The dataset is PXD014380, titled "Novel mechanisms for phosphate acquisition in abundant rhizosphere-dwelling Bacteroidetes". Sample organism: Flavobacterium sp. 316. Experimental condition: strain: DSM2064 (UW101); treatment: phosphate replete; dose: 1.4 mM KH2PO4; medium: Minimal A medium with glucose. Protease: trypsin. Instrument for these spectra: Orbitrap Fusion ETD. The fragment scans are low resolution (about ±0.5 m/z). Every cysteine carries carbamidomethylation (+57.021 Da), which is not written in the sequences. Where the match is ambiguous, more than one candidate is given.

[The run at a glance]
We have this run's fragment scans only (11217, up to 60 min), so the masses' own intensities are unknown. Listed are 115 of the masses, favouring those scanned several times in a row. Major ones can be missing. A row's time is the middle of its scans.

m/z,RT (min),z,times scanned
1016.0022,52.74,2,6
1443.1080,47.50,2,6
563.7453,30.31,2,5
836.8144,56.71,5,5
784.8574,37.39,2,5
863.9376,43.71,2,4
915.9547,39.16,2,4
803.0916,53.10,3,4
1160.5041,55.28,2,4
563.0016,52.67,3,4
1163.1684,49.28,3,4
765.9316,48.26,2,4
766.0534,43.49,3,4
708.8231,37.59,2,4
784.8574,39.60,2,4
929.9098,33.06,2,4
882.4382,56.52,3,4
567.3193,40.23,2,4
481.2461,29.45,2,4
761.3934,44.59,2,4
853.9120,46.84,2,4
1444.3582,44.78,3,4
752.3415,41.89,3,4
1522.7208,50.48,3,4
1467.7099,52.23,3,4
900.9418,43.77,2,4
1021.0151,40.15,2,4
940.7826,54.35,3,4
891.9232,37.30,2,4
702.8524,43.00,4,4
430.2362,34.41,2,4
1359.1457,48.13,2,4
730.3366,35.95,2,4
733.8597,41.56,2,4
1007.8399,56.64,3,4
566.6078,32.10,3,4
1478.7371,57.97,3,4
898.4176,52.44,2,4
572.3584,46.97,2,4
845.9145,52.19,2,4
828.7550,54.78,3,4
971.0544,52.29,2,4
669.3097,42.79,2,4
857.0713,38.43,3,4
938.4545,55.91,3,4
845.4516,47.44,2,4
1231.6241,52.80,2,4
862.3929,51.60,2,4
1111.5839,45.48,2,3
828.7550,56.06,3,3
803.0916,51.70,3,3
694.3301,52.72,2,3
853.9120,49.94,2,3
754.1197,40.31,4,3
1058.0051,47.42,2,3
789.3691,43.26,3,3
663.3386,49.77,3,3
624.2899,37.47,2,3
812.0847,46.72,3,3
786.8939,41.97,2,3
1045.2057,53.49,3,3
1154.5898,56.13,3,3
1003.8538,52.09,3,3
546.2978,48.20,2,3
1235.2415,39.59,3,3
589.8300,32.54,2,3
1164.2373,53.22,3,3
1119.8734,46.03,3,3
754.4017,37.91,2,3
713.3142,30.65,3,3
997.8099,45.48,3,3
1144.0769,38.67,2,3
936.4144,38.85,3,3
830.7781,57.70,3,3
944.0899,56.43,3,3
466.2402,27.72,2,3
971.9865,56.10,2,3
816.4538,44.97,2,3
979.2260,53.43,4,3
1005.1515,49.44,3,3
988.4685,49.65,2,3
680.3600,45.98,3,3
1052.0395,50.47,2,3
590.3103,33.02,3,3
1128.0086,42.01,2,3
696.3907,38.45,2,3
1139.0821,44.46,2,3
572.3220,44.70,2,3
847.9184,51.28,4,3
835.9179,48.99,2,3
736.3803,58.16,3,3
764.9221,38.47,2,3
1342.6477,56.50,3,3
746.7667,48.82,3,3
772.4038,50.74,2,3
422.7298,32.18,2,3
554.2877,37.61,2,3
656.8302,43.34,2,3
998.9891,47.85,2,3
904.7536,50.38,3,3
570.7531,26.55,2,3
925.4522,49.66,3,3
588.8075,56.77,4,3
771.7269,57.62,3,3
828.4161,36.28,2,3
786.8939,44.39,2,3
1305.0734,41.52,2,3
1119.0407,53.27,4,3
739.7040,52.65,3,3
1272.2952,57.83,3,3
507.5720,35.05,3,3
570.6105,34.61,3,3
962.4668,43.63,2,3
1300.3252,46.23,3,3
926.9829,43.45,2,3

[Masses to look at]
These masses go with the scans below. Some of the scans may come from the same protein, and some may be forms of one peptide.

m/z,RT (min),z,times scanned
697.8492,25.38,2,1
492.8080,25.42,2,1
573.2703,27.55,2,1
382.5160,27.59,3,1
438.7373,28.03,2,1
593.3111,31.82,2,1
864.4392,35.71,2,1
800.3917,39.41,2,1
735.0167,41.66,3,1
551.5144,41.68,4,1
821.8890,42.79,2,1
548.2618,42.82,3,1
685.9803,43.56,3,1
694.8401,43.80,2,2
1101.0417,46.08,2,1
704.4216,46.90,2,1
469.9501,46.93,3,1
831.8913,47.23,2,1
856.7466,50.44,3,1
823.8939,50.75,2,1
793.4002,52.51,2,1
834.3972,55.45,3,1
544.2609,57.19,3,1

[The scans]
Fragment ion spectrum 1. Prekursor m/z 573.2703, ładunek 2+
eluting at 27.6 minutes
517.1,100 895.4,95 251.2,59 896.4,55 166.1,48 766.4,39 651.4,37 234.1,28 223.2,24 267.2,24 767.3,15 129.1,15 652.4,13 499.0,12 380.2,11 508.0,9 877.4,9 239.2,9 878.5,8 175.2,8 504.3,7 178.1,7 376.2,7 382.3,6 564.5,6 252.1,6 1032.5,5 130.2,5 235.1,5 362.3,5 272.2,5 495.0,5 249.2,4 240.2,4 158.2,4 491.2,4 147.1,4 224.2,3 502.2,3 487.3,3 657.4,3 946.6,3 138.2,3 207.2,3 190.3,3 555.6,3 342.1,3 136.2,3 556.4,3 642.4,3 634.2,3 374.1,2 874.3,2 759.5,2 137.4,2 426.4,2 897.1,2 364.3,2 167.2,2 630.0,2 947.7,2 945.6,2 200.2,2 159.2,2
Candidate peptides: {"IHEDFQSNR": 0.99}
Marked peaks: {"y1": 175.2, "y3": 376.2, "y4": 504.3, "y5": 651.4, "y6": 766.4, "y7": 895.4, "y8": 1032.5, "y8++": 517.1, "b2": 251.2, "b3": 380.2, "b5": 642.4, "y1-NH3": 158.2, "y2-NH3": 272.2, "y4-NH3": 487.3, "y7-H2O": 877.4, "y8-H2O++": 508.0, "b2-NH3": 234.1, "b3-H2O": 362.3, "b4-H2O++": 239.2, "a2": 223.2, "y5 iso1": 652.4, "y6 iso1": 767.3, "y7 iso1": 896.4}

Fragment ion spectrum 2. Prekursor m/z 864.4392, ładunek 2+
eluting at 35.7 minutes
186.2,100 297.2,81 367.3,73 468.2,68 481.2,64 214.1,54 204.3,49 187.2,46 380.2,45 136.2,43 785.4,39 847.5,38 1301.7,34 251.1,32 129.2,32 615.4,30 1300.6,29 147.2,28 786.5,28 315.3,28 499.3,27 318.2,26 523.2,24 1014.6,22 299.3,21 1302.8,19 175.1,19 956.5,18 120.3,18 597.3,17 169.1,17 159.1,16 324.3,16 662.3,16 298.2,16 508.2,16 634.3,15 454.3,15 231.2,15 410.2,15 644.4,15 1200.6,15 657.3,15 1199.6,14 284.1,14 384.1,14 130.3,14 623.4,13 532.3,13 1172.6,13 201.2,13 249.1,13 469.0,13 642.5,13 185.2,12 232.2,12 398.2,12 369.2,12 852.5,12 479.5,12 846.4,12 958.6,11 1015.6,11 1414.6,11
Candidate peptides: {"NVTITNANDYVYGRK": 0.98}
Marked peaks: {"y1": 147.2, "y4": 523.2, "y6": 785.4, "y8": 1014.6, "y8++": 508.2, "y10": 1199.6, "y11": 1300.6, "b2": 214.1, "b3": 315.3, "y1-H2O": 129.2, "b3-H2O": 297.2, "b4-H2O": 410.2, "a2": 186.2, "Y immonium": 136.2, "y8 iso1": 1015.6}

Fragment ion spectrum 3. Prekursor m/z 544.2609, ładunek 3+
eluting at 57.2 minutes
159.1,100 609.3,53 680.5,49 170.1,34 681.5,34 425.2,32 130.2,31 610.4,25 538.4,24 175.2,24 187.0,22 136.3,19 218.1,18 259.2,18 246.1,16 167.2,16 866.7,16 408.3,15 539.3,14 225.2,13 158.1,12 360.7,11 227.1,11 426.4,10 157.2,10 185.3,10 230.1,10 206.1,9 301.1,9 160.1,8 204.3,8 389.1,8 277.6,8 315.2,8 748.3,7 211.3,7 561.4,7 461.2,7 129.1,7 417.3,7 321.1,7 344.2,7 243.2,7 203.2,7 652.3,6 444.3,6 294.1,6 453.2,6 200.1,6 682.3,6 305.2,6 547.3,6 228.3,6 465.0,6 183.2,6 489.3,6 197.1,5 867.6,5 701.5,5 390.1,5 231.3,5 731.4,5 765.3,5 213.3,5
Candidate peptides: {"NMDFGSLWAALSYR": 0.99}
Marked peaks: {"y1": 175.2, "y3": 425.2, "y5": 609.3, "y6": 680.5, "y7": 866.7, "b2": 246.1, "b6": 652.3, "b7": 765.3, "y1-H2O": 157.2, "y1-NH3": 158.1, "y3-NH3": 408.3, "b3-NH3": 344.2, "a2": 218.1, "Y immonium": 136.3, "W immonium": 159.1, "y3 iso1": 426.4, "y5 iso1": 610.4, "y7 iso1": 867.6}

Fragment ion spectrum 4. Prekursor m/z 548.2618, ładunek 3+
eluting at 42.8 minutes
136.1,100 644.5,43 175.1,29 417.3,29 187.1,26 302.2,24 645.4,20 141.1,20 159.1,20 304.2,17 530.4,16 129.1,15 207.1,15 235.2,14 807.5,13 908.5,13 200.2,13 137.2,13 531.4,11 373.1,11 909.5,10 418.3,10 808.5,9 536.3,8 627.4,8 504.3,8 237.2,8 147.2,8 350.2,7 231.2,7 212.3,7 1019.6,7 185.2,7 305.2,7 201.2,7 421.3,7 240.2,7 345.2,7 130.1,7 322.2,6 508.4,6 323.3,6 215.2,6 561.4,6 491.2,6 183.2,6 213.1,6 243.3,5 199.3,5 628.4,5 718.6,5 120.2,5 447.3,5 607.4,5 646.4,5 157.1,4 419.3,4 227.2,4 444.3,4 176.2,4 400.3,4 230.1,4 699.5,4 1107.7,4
Candidate peptides: {"ADDAYAQTYNILER": 0.99}
Marked peaks: {"y1": 175.1, "y2": 304.2, "y3": 417.3, "y4": 530.4, "y5": 644.5, "y6": 807.5, "y7": 908.5, "y9": 1107.7, "b2": 187.1, "b3": 302.2, "b4": 373.1, "b5": 536.3, "b6": 607.4, "y3-NH3": 400.3, "b9-H2O++": 491.2, "a2": 159.1, "a4": 345.2, "Y immonium": 136.1, "y3 iso1": 418.3, "y5 iso1": 645.4, "y6 iso1": 808.5}

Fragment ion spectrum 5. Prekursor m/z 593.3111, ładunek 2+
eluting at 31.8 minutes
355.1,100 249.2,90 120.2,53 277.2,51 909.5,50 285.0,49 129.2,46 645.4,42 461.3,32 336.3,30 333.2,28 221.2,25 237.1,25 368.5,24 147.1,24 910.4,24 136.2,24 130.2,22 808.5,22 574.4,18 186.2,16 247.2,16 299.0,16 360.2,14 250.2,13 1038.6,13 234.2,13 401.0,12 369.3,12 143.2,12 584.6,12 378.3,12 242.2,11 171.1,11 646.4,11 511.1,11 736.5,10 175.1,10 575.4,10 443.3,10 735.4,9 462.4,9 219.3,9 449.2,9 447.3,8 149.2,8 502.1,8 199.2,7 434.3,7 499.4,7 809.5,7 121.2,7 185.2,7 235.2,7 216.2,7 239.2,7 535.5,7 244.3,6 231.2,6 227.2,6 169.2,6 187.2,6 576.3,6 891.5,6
Candidate peptides: {"FETYAIKGEK": 0.99}
Marked peaks: {"y1": 147.1, "y3": 333.2, "y4": 461.3, "y5": 574.4, "y6": 645.4, "y7": 808.5, "y8": 909.5, "y9": 1038.6, "b2": 277.2, "b3": 378.3, "y1-H2O": 129.2, "y4-H2O": 443.3, "y8-H2O": 891.5, "b3-H2O": 360.2, "a2": 249.2, "Y immonium": 136.2, "y4 iso1": 462.4, "y6 iso1": 646.4, "y7 iso1": 809.5}

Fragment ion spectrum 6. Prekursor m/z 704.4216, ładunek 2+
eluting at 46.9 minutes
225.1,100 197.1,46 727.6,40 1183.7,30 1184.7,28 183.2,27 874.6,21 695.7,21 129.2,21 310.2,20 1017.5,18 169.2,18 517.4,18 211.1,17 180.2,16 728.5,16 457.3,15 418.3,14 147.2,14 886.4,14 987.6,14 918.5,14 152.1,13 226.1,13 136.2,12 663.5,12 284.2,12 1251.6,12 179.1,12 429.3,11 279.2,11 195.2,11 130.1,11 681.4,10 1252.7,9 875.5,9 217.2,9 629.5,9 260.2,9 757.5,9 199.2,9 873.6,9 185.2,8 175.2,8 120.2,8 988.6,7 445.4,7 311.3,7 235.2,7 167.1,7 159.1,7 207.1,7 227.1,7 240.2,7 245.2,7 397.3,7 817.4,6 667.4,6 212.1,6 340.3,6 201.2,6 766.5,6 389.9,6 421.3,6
Candidate peptides: {"HSPVLFPIVGTLK": 0.99}
Marked peaks: {"y1": 147.2, "y2": 260.2, "y4": 418.3, "y5": 517.4, "y7": 727.6, "y8": 874.6, "y9": 987.6, "y11": 1183.7, "b2": 225.1, "b4": 421.3, "b6": 681.4, "y1-H2O": 129.2, "b2-H2O": 207.1, "b6-H2O": 663.5, "b8-H2O": 873.6, "a2": 197.1, "precursor-H2O++": 695.7, "F immonium": 120.2, "y7 iso1": 728.5, "y8 iso1": 875.5, "y9 iso1": 988.6, "y11 iso1": 1184.7}

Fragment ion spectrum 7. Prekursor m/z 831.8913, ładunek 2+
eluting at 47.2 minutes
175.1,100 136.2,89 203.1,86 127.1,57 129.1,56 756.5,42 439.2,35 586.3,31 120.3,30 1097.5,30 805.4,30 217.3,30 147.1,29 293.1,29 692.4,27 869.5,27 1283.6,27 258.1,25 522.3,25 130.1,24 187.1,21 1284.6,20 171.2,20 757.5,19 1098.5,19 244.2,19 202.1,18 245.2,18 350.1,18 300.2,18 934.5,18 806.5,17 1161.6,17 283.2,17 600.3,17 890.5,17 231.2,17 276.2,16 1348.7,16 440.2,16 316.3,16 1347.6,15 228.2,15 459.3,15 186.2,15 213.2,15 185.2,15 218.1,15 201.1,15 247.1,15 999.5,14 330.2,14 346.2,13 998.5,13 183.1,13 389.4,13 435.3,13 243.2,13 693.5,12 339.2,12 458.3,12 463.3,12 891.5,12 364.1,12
Candidate peptides: {"AMLGEYELGLM[+15.9949]YEK": 0.99}
Marked peaks: {"y1": 147.1, "y2": 276.2, "y3": 439.2, "y4": 586.3, "y6": 756.5, "y7": 869.5, "y7++": 435.3, "y8": 998.5, "y9": 1161.6, "y11": 1347.6, "b2": 203.1, "b3": 316.3, "y1-H2O": 129.1, "b2-H2O": 185.2, "a2": 175.1, "Y immonium": 136.2, "y6 iso1": 757.5, "y11 iso1": 1348.7}

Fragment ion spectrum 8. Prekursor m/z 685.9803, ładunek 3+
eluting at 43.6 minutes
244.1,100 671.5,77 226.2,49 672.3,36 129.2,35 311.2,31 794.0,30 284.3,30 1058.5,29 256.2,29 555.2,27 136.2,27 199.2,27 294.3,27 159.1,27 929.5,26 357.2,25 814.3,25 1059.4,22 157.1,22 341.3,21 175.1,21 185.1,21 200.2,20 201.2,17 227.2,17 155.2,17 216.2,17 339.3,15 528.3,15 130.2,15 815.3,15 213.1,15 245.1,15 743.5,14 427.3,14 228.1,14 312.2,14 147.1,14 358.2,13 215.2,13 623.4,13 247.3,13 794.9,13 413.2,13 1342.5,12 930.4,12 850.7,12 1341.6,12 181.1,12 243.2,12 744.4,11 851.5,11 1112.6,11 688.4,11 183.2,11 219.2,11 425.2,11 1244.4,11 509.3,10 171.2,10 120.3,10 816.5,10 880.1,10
Candidate peptides: {"ENILTGSPWEDKMGYCR": 0.99}
Marked peaks: {"y1": 175.1, "y4": 555.2, "y6": 814.3, "y7": 929.5, "y8": 1058.5, "y9": 1244.4, "y10": 1341.6, "y10++": 671.5, "y12++": 743.5, "y13++": 794.0, "y14++": 850.7, "b2": 244.1, "b3": 357.2, "y1-H2O": 157.1, "b2-H2O": 226.2, "a2": 216.2, "Y immonium": 136.2, "W immonium": 159.1, "y6 iso1": 815.3, "y7 iso1": 930.4, "y8 iso1": 1059.4, "y10 iso1": 1342.5}

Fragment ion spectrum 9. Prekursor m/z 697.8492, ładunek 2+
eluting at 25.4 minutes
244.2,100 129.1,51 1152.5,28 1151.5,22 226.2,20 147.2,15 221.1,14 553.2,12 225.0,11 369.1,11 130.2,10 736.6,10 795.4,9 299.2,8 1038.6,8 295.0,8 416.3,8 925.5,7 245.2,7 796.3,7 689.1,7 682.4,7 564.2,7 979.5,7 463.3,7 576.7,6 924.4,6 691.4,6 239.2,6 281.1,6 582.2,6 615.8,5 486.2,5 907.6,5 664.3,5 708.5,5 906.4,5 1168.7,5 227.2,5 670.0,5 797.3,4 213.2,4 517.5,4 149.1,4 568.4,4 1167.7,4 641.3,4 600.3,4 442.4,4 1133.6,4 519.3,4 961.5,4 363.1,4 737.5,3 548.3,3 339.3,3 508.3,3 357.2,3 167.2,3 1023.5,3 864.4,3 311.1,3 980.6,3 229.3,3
Candidate peptides: {"KVEIEHENGDPK": 0.99}
Marked peaks: {"y1": 147.2, "y2": 244.2, "y4": 416.3, "y8": 925.5, "y8++": 463.3, "y9": 1038.6, "y10": 1167.7, "b3": 357.2, "b6": 736.6, "b6++": 369.1, "b8": 979.5, "b10": 1151.5, "y1-H2O": 129.1, "y2-H2O": 226.2, "y6-H2O": 641.3, "b3-H2O": 339.3, "b5-NH3": 582.2, "b8-H2O": 961.5, "b10-H2O": 1133.6, "a4": 442.4, "b6 iso1": 737.5, "b8 iso1": 980.6}

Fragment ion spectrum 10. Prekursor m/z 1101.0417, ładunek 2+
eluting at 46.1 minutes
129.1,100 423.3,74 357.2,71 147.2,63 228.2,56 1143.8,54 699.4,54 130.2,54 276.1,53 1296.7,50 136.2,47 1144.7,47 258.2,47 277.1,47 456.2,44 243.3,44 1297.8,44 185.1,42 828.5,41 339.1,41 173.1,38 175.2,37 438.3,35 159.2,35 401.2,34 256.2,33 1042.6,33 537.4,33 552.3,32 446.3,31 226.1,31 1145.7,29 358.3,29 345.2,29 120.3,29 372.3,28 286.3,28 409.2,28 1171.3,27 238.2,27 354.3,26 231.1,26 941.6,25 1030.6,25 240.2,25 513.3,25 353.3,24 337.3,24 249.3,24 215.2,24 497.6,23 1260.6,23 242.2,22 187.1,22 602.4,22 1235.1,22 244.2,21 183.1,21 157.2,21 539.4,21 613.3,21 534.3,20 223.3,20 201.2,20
Candidate peptides: {"ATTTVQNKWETIEFEFEK": 0.99}
Marked peaks: {"y1": 147.2, "y2": 276.1, "y3": 423.3, "y4": 552.3, "y5": 699.4, "y6": 828.5, "y7": 941.6, "y8": 1042.6, "b2": 173.1, "b6": 602.4, "b9": 1030.6, "b11": 1260.6, "y1-H2O": 129.1, "y4-H2O": 534.3, "b3-H2O": 256.2, "b4-H2O": 357.2, "b5-H2O": 456.2, "a5": 446.3, "F immonium": 120.3, "W immonium": 159.2}

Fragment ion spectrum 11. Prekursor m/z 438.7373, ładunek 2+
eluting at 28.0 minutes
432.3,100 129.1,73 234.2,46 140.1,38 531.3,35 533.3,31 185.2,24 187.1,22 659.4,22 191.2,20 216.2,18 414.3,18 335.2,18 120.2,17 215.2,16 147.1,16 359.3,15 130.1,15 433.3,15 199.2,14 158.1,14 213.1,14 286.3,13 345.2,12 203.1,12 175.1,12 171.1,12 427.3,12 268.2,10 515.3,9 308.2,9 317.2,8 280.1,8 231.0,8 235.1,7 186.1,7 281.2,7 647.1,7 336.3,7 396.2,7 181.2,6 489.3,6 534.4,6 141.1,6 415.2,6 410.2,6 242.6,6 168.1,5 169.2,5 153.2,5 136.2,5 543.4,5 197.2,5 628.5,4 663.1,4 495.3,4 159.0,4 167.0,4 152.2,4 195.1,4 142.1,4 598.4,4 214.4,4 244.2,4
Candidate peptides: {"ETLTPTSK": 0.99}
Marked peaks: {"y1": 147.1, "y2": 234.2, "y3": 335.2, "y4": 432.3, "y5": 533.3, "b2": 231.0, "y1-H2O": 129.1, "y2-H2O": 216.2, "y3-H2O": 317.2, "y4-H2O": 414.3, "y5-H2O": 515.3, "b2-H2O": 213.1, "b4-H2O": 427.3, "a2": 203.1, "y4 iso1": 433.3, "y5 iso1": 534.4}

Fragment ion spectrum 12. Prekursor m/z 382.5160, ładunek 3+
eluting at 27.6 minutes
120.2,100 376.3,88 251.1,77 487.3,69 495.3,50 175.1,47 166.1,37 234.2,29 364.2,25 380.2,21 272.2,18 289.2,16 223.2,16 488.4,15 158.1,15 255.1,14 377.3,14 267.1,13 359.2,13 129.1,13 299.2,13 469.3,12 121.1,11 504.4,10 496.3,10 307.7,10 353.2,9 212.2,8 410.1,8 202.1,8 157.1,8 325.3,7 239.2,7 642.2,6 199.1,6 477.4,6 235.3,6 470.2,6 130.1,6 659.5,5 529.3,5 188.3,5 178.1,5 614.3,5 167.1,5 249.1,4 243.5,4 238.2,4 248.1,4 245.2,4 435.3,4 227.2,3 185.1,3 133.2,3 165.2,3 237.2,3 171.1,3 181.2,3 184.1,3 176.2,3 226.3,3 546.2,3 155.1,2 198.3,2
The same neutral mass as scan 1, at another charge and at about the same time. Shared peaks include that scan's b2, b3, y1, y3 and y4.
Candidate peptides: {"IHEDFQSNR": 0.99}
Marked peaks: {"y1": 175.1, "y2": 289.2, "y3": 376.3, "y4": 504.4, "b2": 251.1, "b3": 380.2, "b4": 495.3, "b4++": 248.1, "y2-NH3": 272.2, "y3-NH3": 359.2, "a2": 223.2, "F immonium": 120.2, "y3 iso1": 377.3, "b4 iso1": 496.3}

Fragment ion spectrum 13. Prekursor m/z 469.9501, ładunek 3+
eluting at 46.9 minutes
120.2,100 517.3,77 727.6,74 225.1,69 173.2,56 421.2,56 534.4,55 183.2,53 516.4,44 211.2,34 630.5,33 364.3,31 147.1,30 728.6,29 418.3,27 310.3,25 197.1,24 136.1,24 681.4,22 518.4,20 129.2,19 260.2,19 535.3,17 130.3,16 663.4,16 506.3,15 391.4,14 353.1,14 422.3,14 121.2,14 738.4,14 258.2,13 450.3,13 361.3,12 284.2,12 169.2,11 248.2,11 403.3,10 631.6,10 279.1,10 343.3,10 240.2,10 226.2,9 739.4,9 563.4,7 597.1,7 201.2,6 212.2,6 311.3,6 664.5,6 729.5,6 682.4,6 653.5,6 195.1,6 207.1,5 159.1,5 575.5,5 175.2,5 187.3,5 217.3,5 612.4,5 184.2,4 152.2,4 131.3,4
The same neutral mass as scan 6, in a different charge state and at about the same time. Shared peaks include scan 6's b2, b4, b6, y1, y2, y4, y5 and y7.
Candidate peptides: {"HSPVLFPIVGTLK": 0.99}
Marked peaks: {"y1": 147.1, "y2": 260.2, "y3": 361.3, "y4": 418.3, "y5": 517.3, "y6": 630.5, "y7": 727.6, "y7++": 364.3, "b2": 225.1, "b4": 421.2, "b4++": 211.2, "b5": 534.4, "b6": 681.4, "y3-H2O": 343.3, "b2-H2O": 207.1, "b4-H2O": 403.3, "a2": 197.1, "a5": 506.3, "F immonium": 120.2, "b4 iso1": 422.3, "y5 iso1": 518.4, "b5 iso1": 535.3, "b6 iso1": 682.4, "y7 iso1": 728.6}

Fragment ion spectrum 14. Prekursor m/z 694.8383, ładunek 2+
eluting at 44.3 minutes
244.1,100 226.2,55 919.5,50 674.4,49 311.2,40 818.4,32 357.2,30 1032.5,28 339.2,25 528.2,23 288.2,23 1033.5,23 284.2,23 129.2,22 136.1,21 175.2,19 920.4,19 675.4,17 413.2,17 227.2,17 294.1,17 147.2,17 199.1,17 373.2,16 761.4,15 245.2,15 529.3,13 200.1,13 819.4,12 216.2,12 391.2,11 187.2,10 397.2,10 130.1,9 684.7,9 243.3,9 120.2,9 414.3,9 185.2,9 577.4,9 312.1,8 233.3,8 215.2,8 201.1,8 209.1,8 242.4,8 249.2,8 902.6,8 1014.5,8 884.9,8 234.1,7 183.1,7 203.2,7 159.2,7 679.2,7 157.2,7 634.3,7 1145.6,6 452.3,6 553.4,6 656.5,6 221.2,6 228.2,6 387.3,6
Compared with scan 8, the neutral mass is about 667.26 Da lighter. Recurring here: scan 8's b2 and b3. Moved by the same mass: that scan's y6 to 147.2 (y1 here), y8 to 391.2 (y3 here), y9 to 577.4 (y4 here), y10 to 674.4 (y5 here).
Candidate peptides: {"ENILTGSPWEDK": 0.99}
Marked peaks: {"y1": 147.2, "y3": 391.2, "y4": 577.4, "y5": 674.4, "y6": 761.4, "y7": 818.4, "y8": 919.5, "y9": 1032.5, "y10": 1145.6, "b2": 244.1, "b3": 357.2, "y1-H2O": 129.2, "y3-H2O": 373.2, "y9-H2O": 1014.5, "b2-H2O": 226.2, "b3-H2O": 339.2, "b4-H2O": 452.3, "b5-H2O": 553.4, "a2": 216.2, "W immonium": 159.2, "y5 iso1": 675.4, "y7 iso1": 819.4, "y8 iso1": 920.4, "y9 iso1": 1033.5}

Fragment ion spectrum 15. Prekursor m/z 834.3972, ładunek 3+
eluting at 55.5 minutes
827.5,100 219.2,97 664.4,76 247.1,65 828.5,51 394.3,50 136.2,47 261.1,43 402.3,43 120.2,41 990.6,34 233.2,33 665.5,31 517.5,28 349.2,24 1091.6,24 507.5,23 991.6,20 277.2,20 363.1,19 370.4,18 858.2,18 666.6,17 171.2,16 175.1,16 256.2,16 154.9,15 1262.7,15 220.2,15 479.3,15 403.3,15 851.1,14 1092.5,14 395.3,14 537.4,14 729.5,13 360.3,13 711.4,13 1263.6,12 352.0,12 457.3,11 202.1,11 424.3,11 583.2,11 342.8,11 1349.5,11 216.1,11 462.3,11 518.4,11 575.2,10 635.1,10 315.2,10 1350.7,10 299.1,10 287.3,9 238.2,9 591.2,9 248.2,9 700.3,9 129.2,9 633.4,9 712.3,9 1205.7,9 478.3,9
Candidate peptides: {"FVFLFEPGTNSGNTYYFDNLR": 0.99}
Marked peaks: {"y1": 175.1, "y3": 402.3, "y4": 517.5, "y5": 664.4, "y6": 827.5, "y7": 990.6, "y8": 1091.6, "y9": 1205.7, "y10": 1262.7, "b2": 247.1, "b3": 394.3, "b4": 507.5, "y15-H2O++": 851.1, "a2": 219.2, "F immonium": 120.2, "Y immonium": 136.2, "b3 iso1": 395.3, "y3 iso1": 403.3, "y4 iso1": 518.4, "y5 iso1": 665.5, "y6 iso1": 828.5, "y7 iso1": 991.6, "y8 iso1": 1092.5, "y10 iso1": 1263.6}

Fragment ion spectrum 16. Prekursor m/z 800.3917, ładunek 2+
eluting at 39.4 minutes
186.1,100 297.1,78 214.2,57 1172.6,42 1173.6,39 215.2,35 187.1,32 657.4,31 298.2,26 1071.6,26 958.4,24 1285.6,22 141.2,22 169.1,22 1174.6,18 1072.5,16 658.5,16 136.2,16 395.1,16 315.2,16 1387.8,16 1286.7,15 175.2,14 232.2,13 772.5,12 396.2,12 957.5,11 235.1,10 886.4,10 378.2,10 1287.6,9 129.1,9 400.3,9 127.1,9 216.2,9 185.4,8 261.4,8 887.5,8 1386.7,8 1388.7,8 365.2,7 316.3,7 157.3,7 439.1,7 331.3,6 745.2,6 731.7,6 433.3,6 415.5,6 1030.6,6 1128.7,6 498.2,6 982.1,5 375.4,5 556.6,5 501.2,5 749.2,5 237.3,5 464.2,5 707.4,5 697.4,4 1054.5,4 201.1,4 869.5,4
Against scan 2, this peptide measures about 128.10 Da lighter. The peaks in common include scan 2's b2 and b3. Moved by the same mass: that scan's y4 to 395.1 (y3 here), y6 to 657.4 (y5 here), y8 to 886.4 (y7 here), y10 to 1071.6 (y9 here), y11 to 1172.6 (y10 here).
Candidate peptides: {"NVTITNANDYVYGR": 0.99}
Marked peaks: {"y1": 175.2, "y2": 232.2, "y3": 395.1, "y5": 657.4, "y6": 772.5, "y7": 886.4, "y8": 957.5, "y9": 1071.6, "y10": 1172.6, "y11": 1285.6, "y12": 1386.7, "b2": 214.2, "b3": 315.2, "y1-H2O": 157.3, "y3-NH3": 378.2, "y7-NH3": 869.5, "y9-NH3": 1054.5, "b3-H2O": 297.1, "b7-NH3": 697.4, "a2": 186.1, "a4": 400.3, "Y immonium": 136.2, "y5 iso1": 658.5, "y9 iso1": 1072.5, "y11 iso1": 1286.7}

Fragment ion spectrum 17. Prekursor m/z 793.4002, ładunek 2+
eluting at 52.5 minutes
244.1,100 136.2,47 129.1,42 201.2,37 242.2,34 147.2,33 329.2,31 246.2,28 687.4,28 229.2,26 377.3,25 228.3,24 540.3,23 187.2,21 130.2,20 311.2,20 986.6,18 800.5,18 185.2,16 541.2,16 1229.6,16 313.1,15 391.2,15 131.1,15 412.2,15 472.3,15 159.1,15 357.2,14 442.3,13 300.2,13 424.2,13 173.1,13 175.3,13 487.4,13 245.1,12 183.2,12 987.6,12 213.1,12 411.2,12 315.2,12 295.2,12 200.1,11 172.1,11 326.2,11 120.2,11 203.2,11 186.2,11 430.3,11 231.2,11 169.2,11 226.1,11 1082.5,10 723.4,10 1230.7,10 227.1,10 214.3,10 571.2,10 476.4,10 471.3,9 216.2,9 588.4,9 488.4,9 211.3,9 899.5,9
Candidate peptides: {"AGDIDQSVVFYMIK": 0.99}
Marked peaks: {"y1": 147.2, "y3": 391.2, "y6": 800.5, "y7": 899.5, "y8": 986.6, "y10": 1229.6, "b2": 129.1, "b3": 244.1, "b4": 357.2, "b5": 472.3, "b7": 687.4, "y2-H2O": 242.2, "b3-H2O": 226.1, "a3": 216.2, "a4": 329.2, "F immonium": 120.2, "Y immonium": 136.2, "y8 iso1": 987.6, "y10 iso1": 1230.7}

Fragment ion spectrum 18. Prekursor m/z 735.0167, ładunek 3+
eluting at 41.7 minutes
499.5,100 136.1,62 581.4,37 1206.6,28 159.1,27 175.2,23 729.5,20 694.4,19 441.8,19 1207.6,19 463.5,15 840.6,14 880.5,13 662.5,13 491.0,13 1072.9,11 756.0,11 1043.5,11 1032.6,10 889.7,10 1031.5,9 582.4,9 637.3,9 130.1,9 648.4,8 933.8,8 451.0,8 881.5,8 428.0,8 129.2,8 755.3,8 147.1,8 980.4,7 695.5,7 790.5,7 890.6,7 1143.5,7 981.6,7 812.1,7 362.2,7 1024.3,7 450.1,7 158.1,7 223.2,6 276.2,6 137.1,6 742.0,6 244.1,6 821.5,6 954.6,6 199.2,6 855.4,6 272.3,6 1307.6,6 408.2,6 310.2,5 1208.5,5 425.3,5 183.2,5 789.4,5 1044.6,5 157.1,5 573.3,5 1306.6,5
Candidate peptides: {"RYNRYEDYYWIGVSYR": 0.99}
Marked peaks: {"y1": 175.2, "y3": 425.3, "y5": 581.4, "y6": 694.4, "y7": 880.5, "y8": 1043.5, "y9": 1206.6, "b6++": 441.8, "b7++": 499.5, "b9++": 662.5, "b10++": 755.3, "b11++": 812.1, "b12++": 840.6, "y1-H2O": 157.1, "y1-NH3": 158.1, "y3-NH3": 408.2, "b4-NH3": 573.3, "b7-NH3": 980.4, "b8-NH3": 1143.5, "b9-NH3": 1306.6, "a1": 129.2, "b14++ or y14-H2O++": 933.8, "Y immonium": 136.1, "W immonium": 159.1, "y5 iso1": 582.4, "y6 iso1": 695.5, "y7 iso1": 881.5, "y8 iso1": 1044.6, "y9 iso1": 1207.6}

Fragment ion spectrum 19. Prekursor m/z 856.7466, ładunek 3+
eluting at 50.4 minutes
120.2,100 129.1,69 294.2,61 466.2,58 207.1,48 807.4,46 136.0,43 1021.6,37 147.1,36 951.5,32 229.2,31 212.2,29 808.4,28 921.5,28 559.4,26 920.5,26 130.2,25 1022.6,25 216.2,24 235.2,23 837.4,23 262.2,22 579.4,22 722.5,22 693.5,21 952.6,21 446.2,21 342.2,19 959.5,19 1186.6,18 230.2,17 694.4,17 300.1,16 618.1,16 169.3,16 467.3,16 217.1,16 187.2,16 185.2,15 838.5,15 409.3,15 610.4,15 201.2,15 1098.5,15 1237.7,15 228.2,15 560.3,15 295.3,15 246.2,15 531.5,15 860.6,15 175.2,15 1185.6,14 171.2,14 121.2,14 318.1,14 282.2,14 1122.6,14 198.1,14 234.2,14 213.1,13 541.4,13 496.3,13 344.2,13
Candidate peptides: {"KSTELYDNFSFNTTLNNIGDFK": 0.99}
Marked peaks: {"y1": 147.1, "y2": 294.2, "y3": 409.3, "y4": 466.2, "y5": 579.4, "y6": 693.5, "y7": 807.4, "y8": 920.5, "y9": 1021.6, "y10": 1122.6, "b2": 216.2, "b4": 446.2, "b5": 559.4, "b6": 722.5, "b7": 837.4, "b8": 951.5, "b9": 1098.5, "b10": 1185.6, "y1-H2O": 129.1, "b2-H2O": 198.1, "b5-H2O": 541.4, "F immonium": 120.2, "Y immonium": 136.0, "y4 iso1": 467.3, "y7 iso1": 808.4, "b7 iso1": 838.5, "b8 iso1": 952.6, "y9 iso1": 1022.6}

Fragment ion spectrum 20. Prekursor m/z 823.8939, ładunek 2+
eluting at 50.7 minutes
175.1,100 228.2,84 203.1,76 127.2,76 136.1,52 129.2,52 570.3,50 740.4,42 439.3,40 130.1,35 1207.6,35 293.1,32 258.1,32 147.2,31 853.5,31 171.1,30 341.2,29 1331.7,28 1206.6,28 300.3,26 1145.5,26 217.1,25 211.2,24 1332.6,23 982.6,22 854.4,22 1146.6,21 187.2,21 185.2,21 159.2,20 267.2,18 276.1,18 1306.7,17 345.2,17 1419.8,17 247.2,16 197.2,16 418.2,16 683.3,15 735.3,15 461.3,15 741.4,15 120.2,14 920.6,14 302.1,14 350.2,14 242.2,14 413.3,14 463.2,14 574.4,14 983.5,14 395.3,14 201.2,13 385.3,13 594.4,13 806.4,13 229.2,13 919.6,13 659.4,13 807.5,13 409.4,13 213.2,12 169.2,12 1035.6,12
Against scan 7, the neutral mass is about 15.99 Da lighter. Shared peaks include that scan's b2, y1, y2 and y3. Moved by the same mass: scan 7's y4 to 570.3, y6 to 740.4, y7 to 853.5, y8 to 982.6, y9 to 1145.5.
Candidate peptides: {"AMLGEYELGLMYEK": 0.99}
Marked peaks: {"y1": 147.2, "y2": 276.1, "y3": 439.3, "y4": 570.3, "y5": 683.3, "y6": 740.4, "y7": 853.5, "y8": 982.6, "y9": 1145.5, "y11": 1331.7, "b2": 203.1, "y1-H2O": 129.2, "b2-H2O": 185.2, "a2": 175.1, "a4": 345.2, "Y immonium": 136.1, "y6 iso1": 741.4, "y7 iso1": 854.4, "y8 iso1": 983.5, "y9 iso1": 1146.6, "y11 iso1": 1332.6}

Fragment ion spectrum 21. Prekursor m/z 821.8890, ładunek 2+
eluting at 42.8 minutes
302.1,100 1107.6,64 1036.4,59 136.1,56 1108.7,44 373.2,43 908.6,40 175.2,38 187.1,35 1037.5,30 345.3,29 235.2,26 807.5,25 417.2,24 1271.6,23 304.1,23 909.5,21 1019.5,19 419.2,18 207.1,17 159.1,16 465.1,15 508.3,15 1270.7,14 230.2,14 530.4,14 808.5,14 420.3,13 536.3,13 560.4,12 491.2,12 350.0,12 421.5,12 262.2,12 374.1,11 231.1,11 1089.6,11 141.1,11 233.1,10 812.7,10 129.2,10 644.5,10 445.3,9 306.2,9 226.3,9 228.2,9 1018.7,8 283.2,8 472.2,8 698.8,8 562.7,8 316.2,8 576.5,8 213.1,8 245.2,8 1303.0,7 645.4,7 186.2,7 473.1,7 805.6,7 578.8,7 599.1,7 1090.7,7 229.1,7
The same neutral mass as scan 4, in a different charge state and at about the same time. Shared peaks include that scan's y1, y2, y3, y4, y5, y6, y7 and y9.
Candidate peptides: {"ADDAYAQTYNILER": 0.99}
Marked peaks: {"y1": 175.2, "y2": 304.1, "y3": 417.2, "y4": 530.4, "y5": 644.5, "y6": 807.5, "y7": 908.6, "y8": 1036.4, "y9": 1107.6, "y10": 1270.7, "b2": 187.1, "b3": 302.1, "b4": 373.2, "b5": 536.3, "y8-NH3": 1019.5, "y9-H2O": 1089.6, "a2": 159.1, "a4": 345.3, "a5": 508.3, "Y immonium": 136.1, "b4 iso1": 374.1, "y6 iso1": 808.5, "y7 iso1": 909.5, "y8 iso1": 1037.5, "y9-H2O iso1": 1090.7, "y9 iso1": 1108.7}

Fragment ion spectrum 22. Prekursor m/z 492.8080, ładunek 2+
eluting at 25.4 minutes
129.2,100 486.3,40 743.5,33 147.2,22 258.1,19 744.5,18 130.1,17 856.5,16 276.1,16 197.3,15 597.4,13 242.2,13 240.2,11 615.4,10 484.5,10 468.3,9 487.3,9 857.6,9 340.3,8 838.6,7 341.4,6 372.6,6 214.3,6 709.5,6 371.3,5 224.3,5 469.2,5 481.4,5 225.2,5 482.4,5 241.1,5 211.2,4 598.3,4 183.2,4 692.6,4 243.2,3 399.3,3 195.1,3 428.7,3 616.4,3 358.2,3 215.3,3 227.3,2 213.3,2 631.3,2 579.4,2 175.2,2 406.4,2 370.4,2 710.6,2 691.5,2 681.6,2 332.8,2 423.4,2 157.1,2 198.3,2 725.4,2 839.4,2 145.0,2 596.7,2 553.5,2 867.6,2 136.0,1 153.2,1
Candidate peptides: no confident match

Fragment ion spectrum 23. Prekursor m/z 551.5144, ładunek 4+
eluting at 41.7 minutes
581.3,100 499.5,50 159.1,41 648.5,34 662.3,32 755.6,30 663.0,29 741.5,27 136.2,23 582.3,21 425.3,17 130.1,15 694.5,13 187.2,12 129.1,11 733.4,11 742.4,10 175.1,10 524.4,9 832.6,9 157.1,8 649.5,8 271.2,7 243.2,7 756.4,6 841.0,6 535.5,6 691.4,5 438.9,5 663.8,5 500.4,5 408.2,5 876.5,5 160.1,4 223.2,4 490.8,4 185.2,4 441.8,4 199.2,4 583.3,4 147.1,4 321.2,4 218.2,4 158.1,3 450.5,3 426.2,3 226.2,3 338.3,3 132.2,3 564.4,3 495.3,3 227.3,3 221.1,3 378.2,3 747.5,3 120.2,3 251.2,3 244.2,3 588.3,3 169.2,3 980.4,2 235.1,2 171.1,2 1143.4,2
The same neutral mass as scan 18, in a different charge state and at about the same time. Shared peaks include scan 18's b7++, b9++, b10++, y1, y3, y5 and y6.
Candidate peptides: {"RYNRYEDYYWIGVSYR": 0.99}
Marked peaks: {"y1": 175.1, "y2": 338.3, "y3": 425.3, "y4": 524.4, "y5": 581.3, "y6": 694.5, "b7++": 499.5, "b9++": 662.3, "b10++": 755.6, "y1-H2O": 157.1, "y2-NH3": 321.2, "y3-NH3": 408.2, "y5-NH3": 564.4, "b7-NH3": 980.4, "a1": 129.1, "Y immonium": 136.2, "W immonium": 159.1, "y3 iso1": 426.2, "y5 iso1": 582.3}

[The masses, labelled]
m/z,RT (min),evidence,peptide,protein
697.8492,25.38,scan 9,KVEIEHENGDPK,uxuA
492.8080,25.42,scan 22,unassigned,-
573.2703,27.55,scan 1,IHEDFQSNR,Por secretion system C-terminal sorting domain-containing protein (A0ABY0M1X5)
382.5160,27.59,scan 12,IHEDFQSNR,Por secretion system C-terminal sorting domain-containing protein (A0ABY0M1X5)
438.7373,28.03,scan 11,ETLTPTSK,Por secretion system C-terminal sorting domain-containing protein (A0ABY0M1X5)
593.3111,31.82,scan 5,FETYAIKGEK,panD
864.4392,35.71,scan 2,NVTITNANDYVYGRK,Por secretion system C-terminal sorting domain-containing protein (A0ABY0M1X5)
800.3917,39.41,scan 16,NVTITNANDYVYGR,Por secretion system C-terminal sorting domain-containing protein (A0ABY0M1X5)
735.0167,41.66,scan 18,RYNRYEDYYWIGVSYR,Bacteroidetes-specific putative membrane protein (A0A444VWN1)
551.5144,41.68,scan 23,RYNRYEDYYWIGVSYR,Bacteroidetes-specific putative membrane protein (A0A444VWN1)
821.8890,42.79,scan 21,ADDAYAQTYNILER,"Enamine deaminase RidA, house cleaning of reactive enamine intermediates, YjgF/YER057c/UK114 family (A0ABY0LJF6)"
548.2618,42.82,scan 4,ADDAYAQTYNILER,"Enamine deaminase RidA, house cleaning of reactive enamine intermediates, YjgF/YER057c/UK114 family (A0ABY0LJF6)"
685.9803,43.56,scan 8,ENILTGSPWEDKMGYCR,"Enamine deaminase RidA, house cleaning of reactive enamine intermediates, YjgF/YER057c/UK114 family (A0ABY0LJF6)"
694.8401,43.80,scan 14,ENILTGSPWEDK,"Enamine deaminase RidA, house cleaning of reactive enamine intermediates, YjgF/YER057c/UK114 family (A0ABY0LJF6)"
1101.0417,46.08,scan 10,ATTTVQNKWETIEFEFEK,Por secretion system C-terminal sorting domain-containing protein (A0ABY0M1X5)
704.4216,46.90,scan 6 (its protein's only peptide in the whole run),HSPVLFPIVGTLK,Galactose mutarotase (A0ABY0LRM9) (rests on one peptide)
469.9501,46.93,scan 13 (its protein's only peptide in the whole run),HSPVLFPIVGTLK,Galactose mutarotase (A0ABY0LRM9) (rests on one peptide)
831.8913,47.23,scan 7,AMLGEYELGLM[+15.9949]YEK,Alpha/beta hydrolase (A0ABY0LG76)
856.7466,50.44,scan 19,KSTELYDNFSFNTTLNNIGDFK,Por secretion system C-terminal sorting domain-containing protein (A0ABY0M1X5)
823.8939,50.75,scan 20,AMLGEYELGLMYEK,Alpha/beta hydrolase (A0ABY0LG76)
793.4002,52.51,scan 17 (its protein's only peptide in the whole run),AGDIDQSVVFYMIK,ackA (rests on one peptide)
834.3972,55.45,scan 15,FVFLFEPGTNSGNTYYFDNLR,Por secretion system C-terminal sorting domain-containing protein (A0ABY0M1X5)
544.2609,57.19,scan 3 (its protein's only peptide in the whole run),NMDFGSLWAALSYR,"Type IX secretion system membrane protein, PorP/SprF family (A0ABY0M5H5) (rests on one peptide)"

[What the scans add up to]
- Scans 1, 2, 10, 11, 12, 15, 16 and 19: 7 peptides of Por secretion system C-terminal sorting domain-containing protein (SAMN02927916_4106, A0ABY0M1X5, Flavobacterium anhuiense). These scans cover residues 379-387, 434-448, 489-506, 773-794, 869-889 and 978-985 of its 1316 residues.
- Scans 4, 8, 14 and 21: 3 peptides of Enamine deaminase RidA, house cleaning of reactive enamine intermediates, YjgF/YER057c/UK114 family (SAMN02927916_1555, A0ABY0LJF6, Flavobacterium anhuiense). These scans cover residues 4-20 and 44-57 of its 126 residues.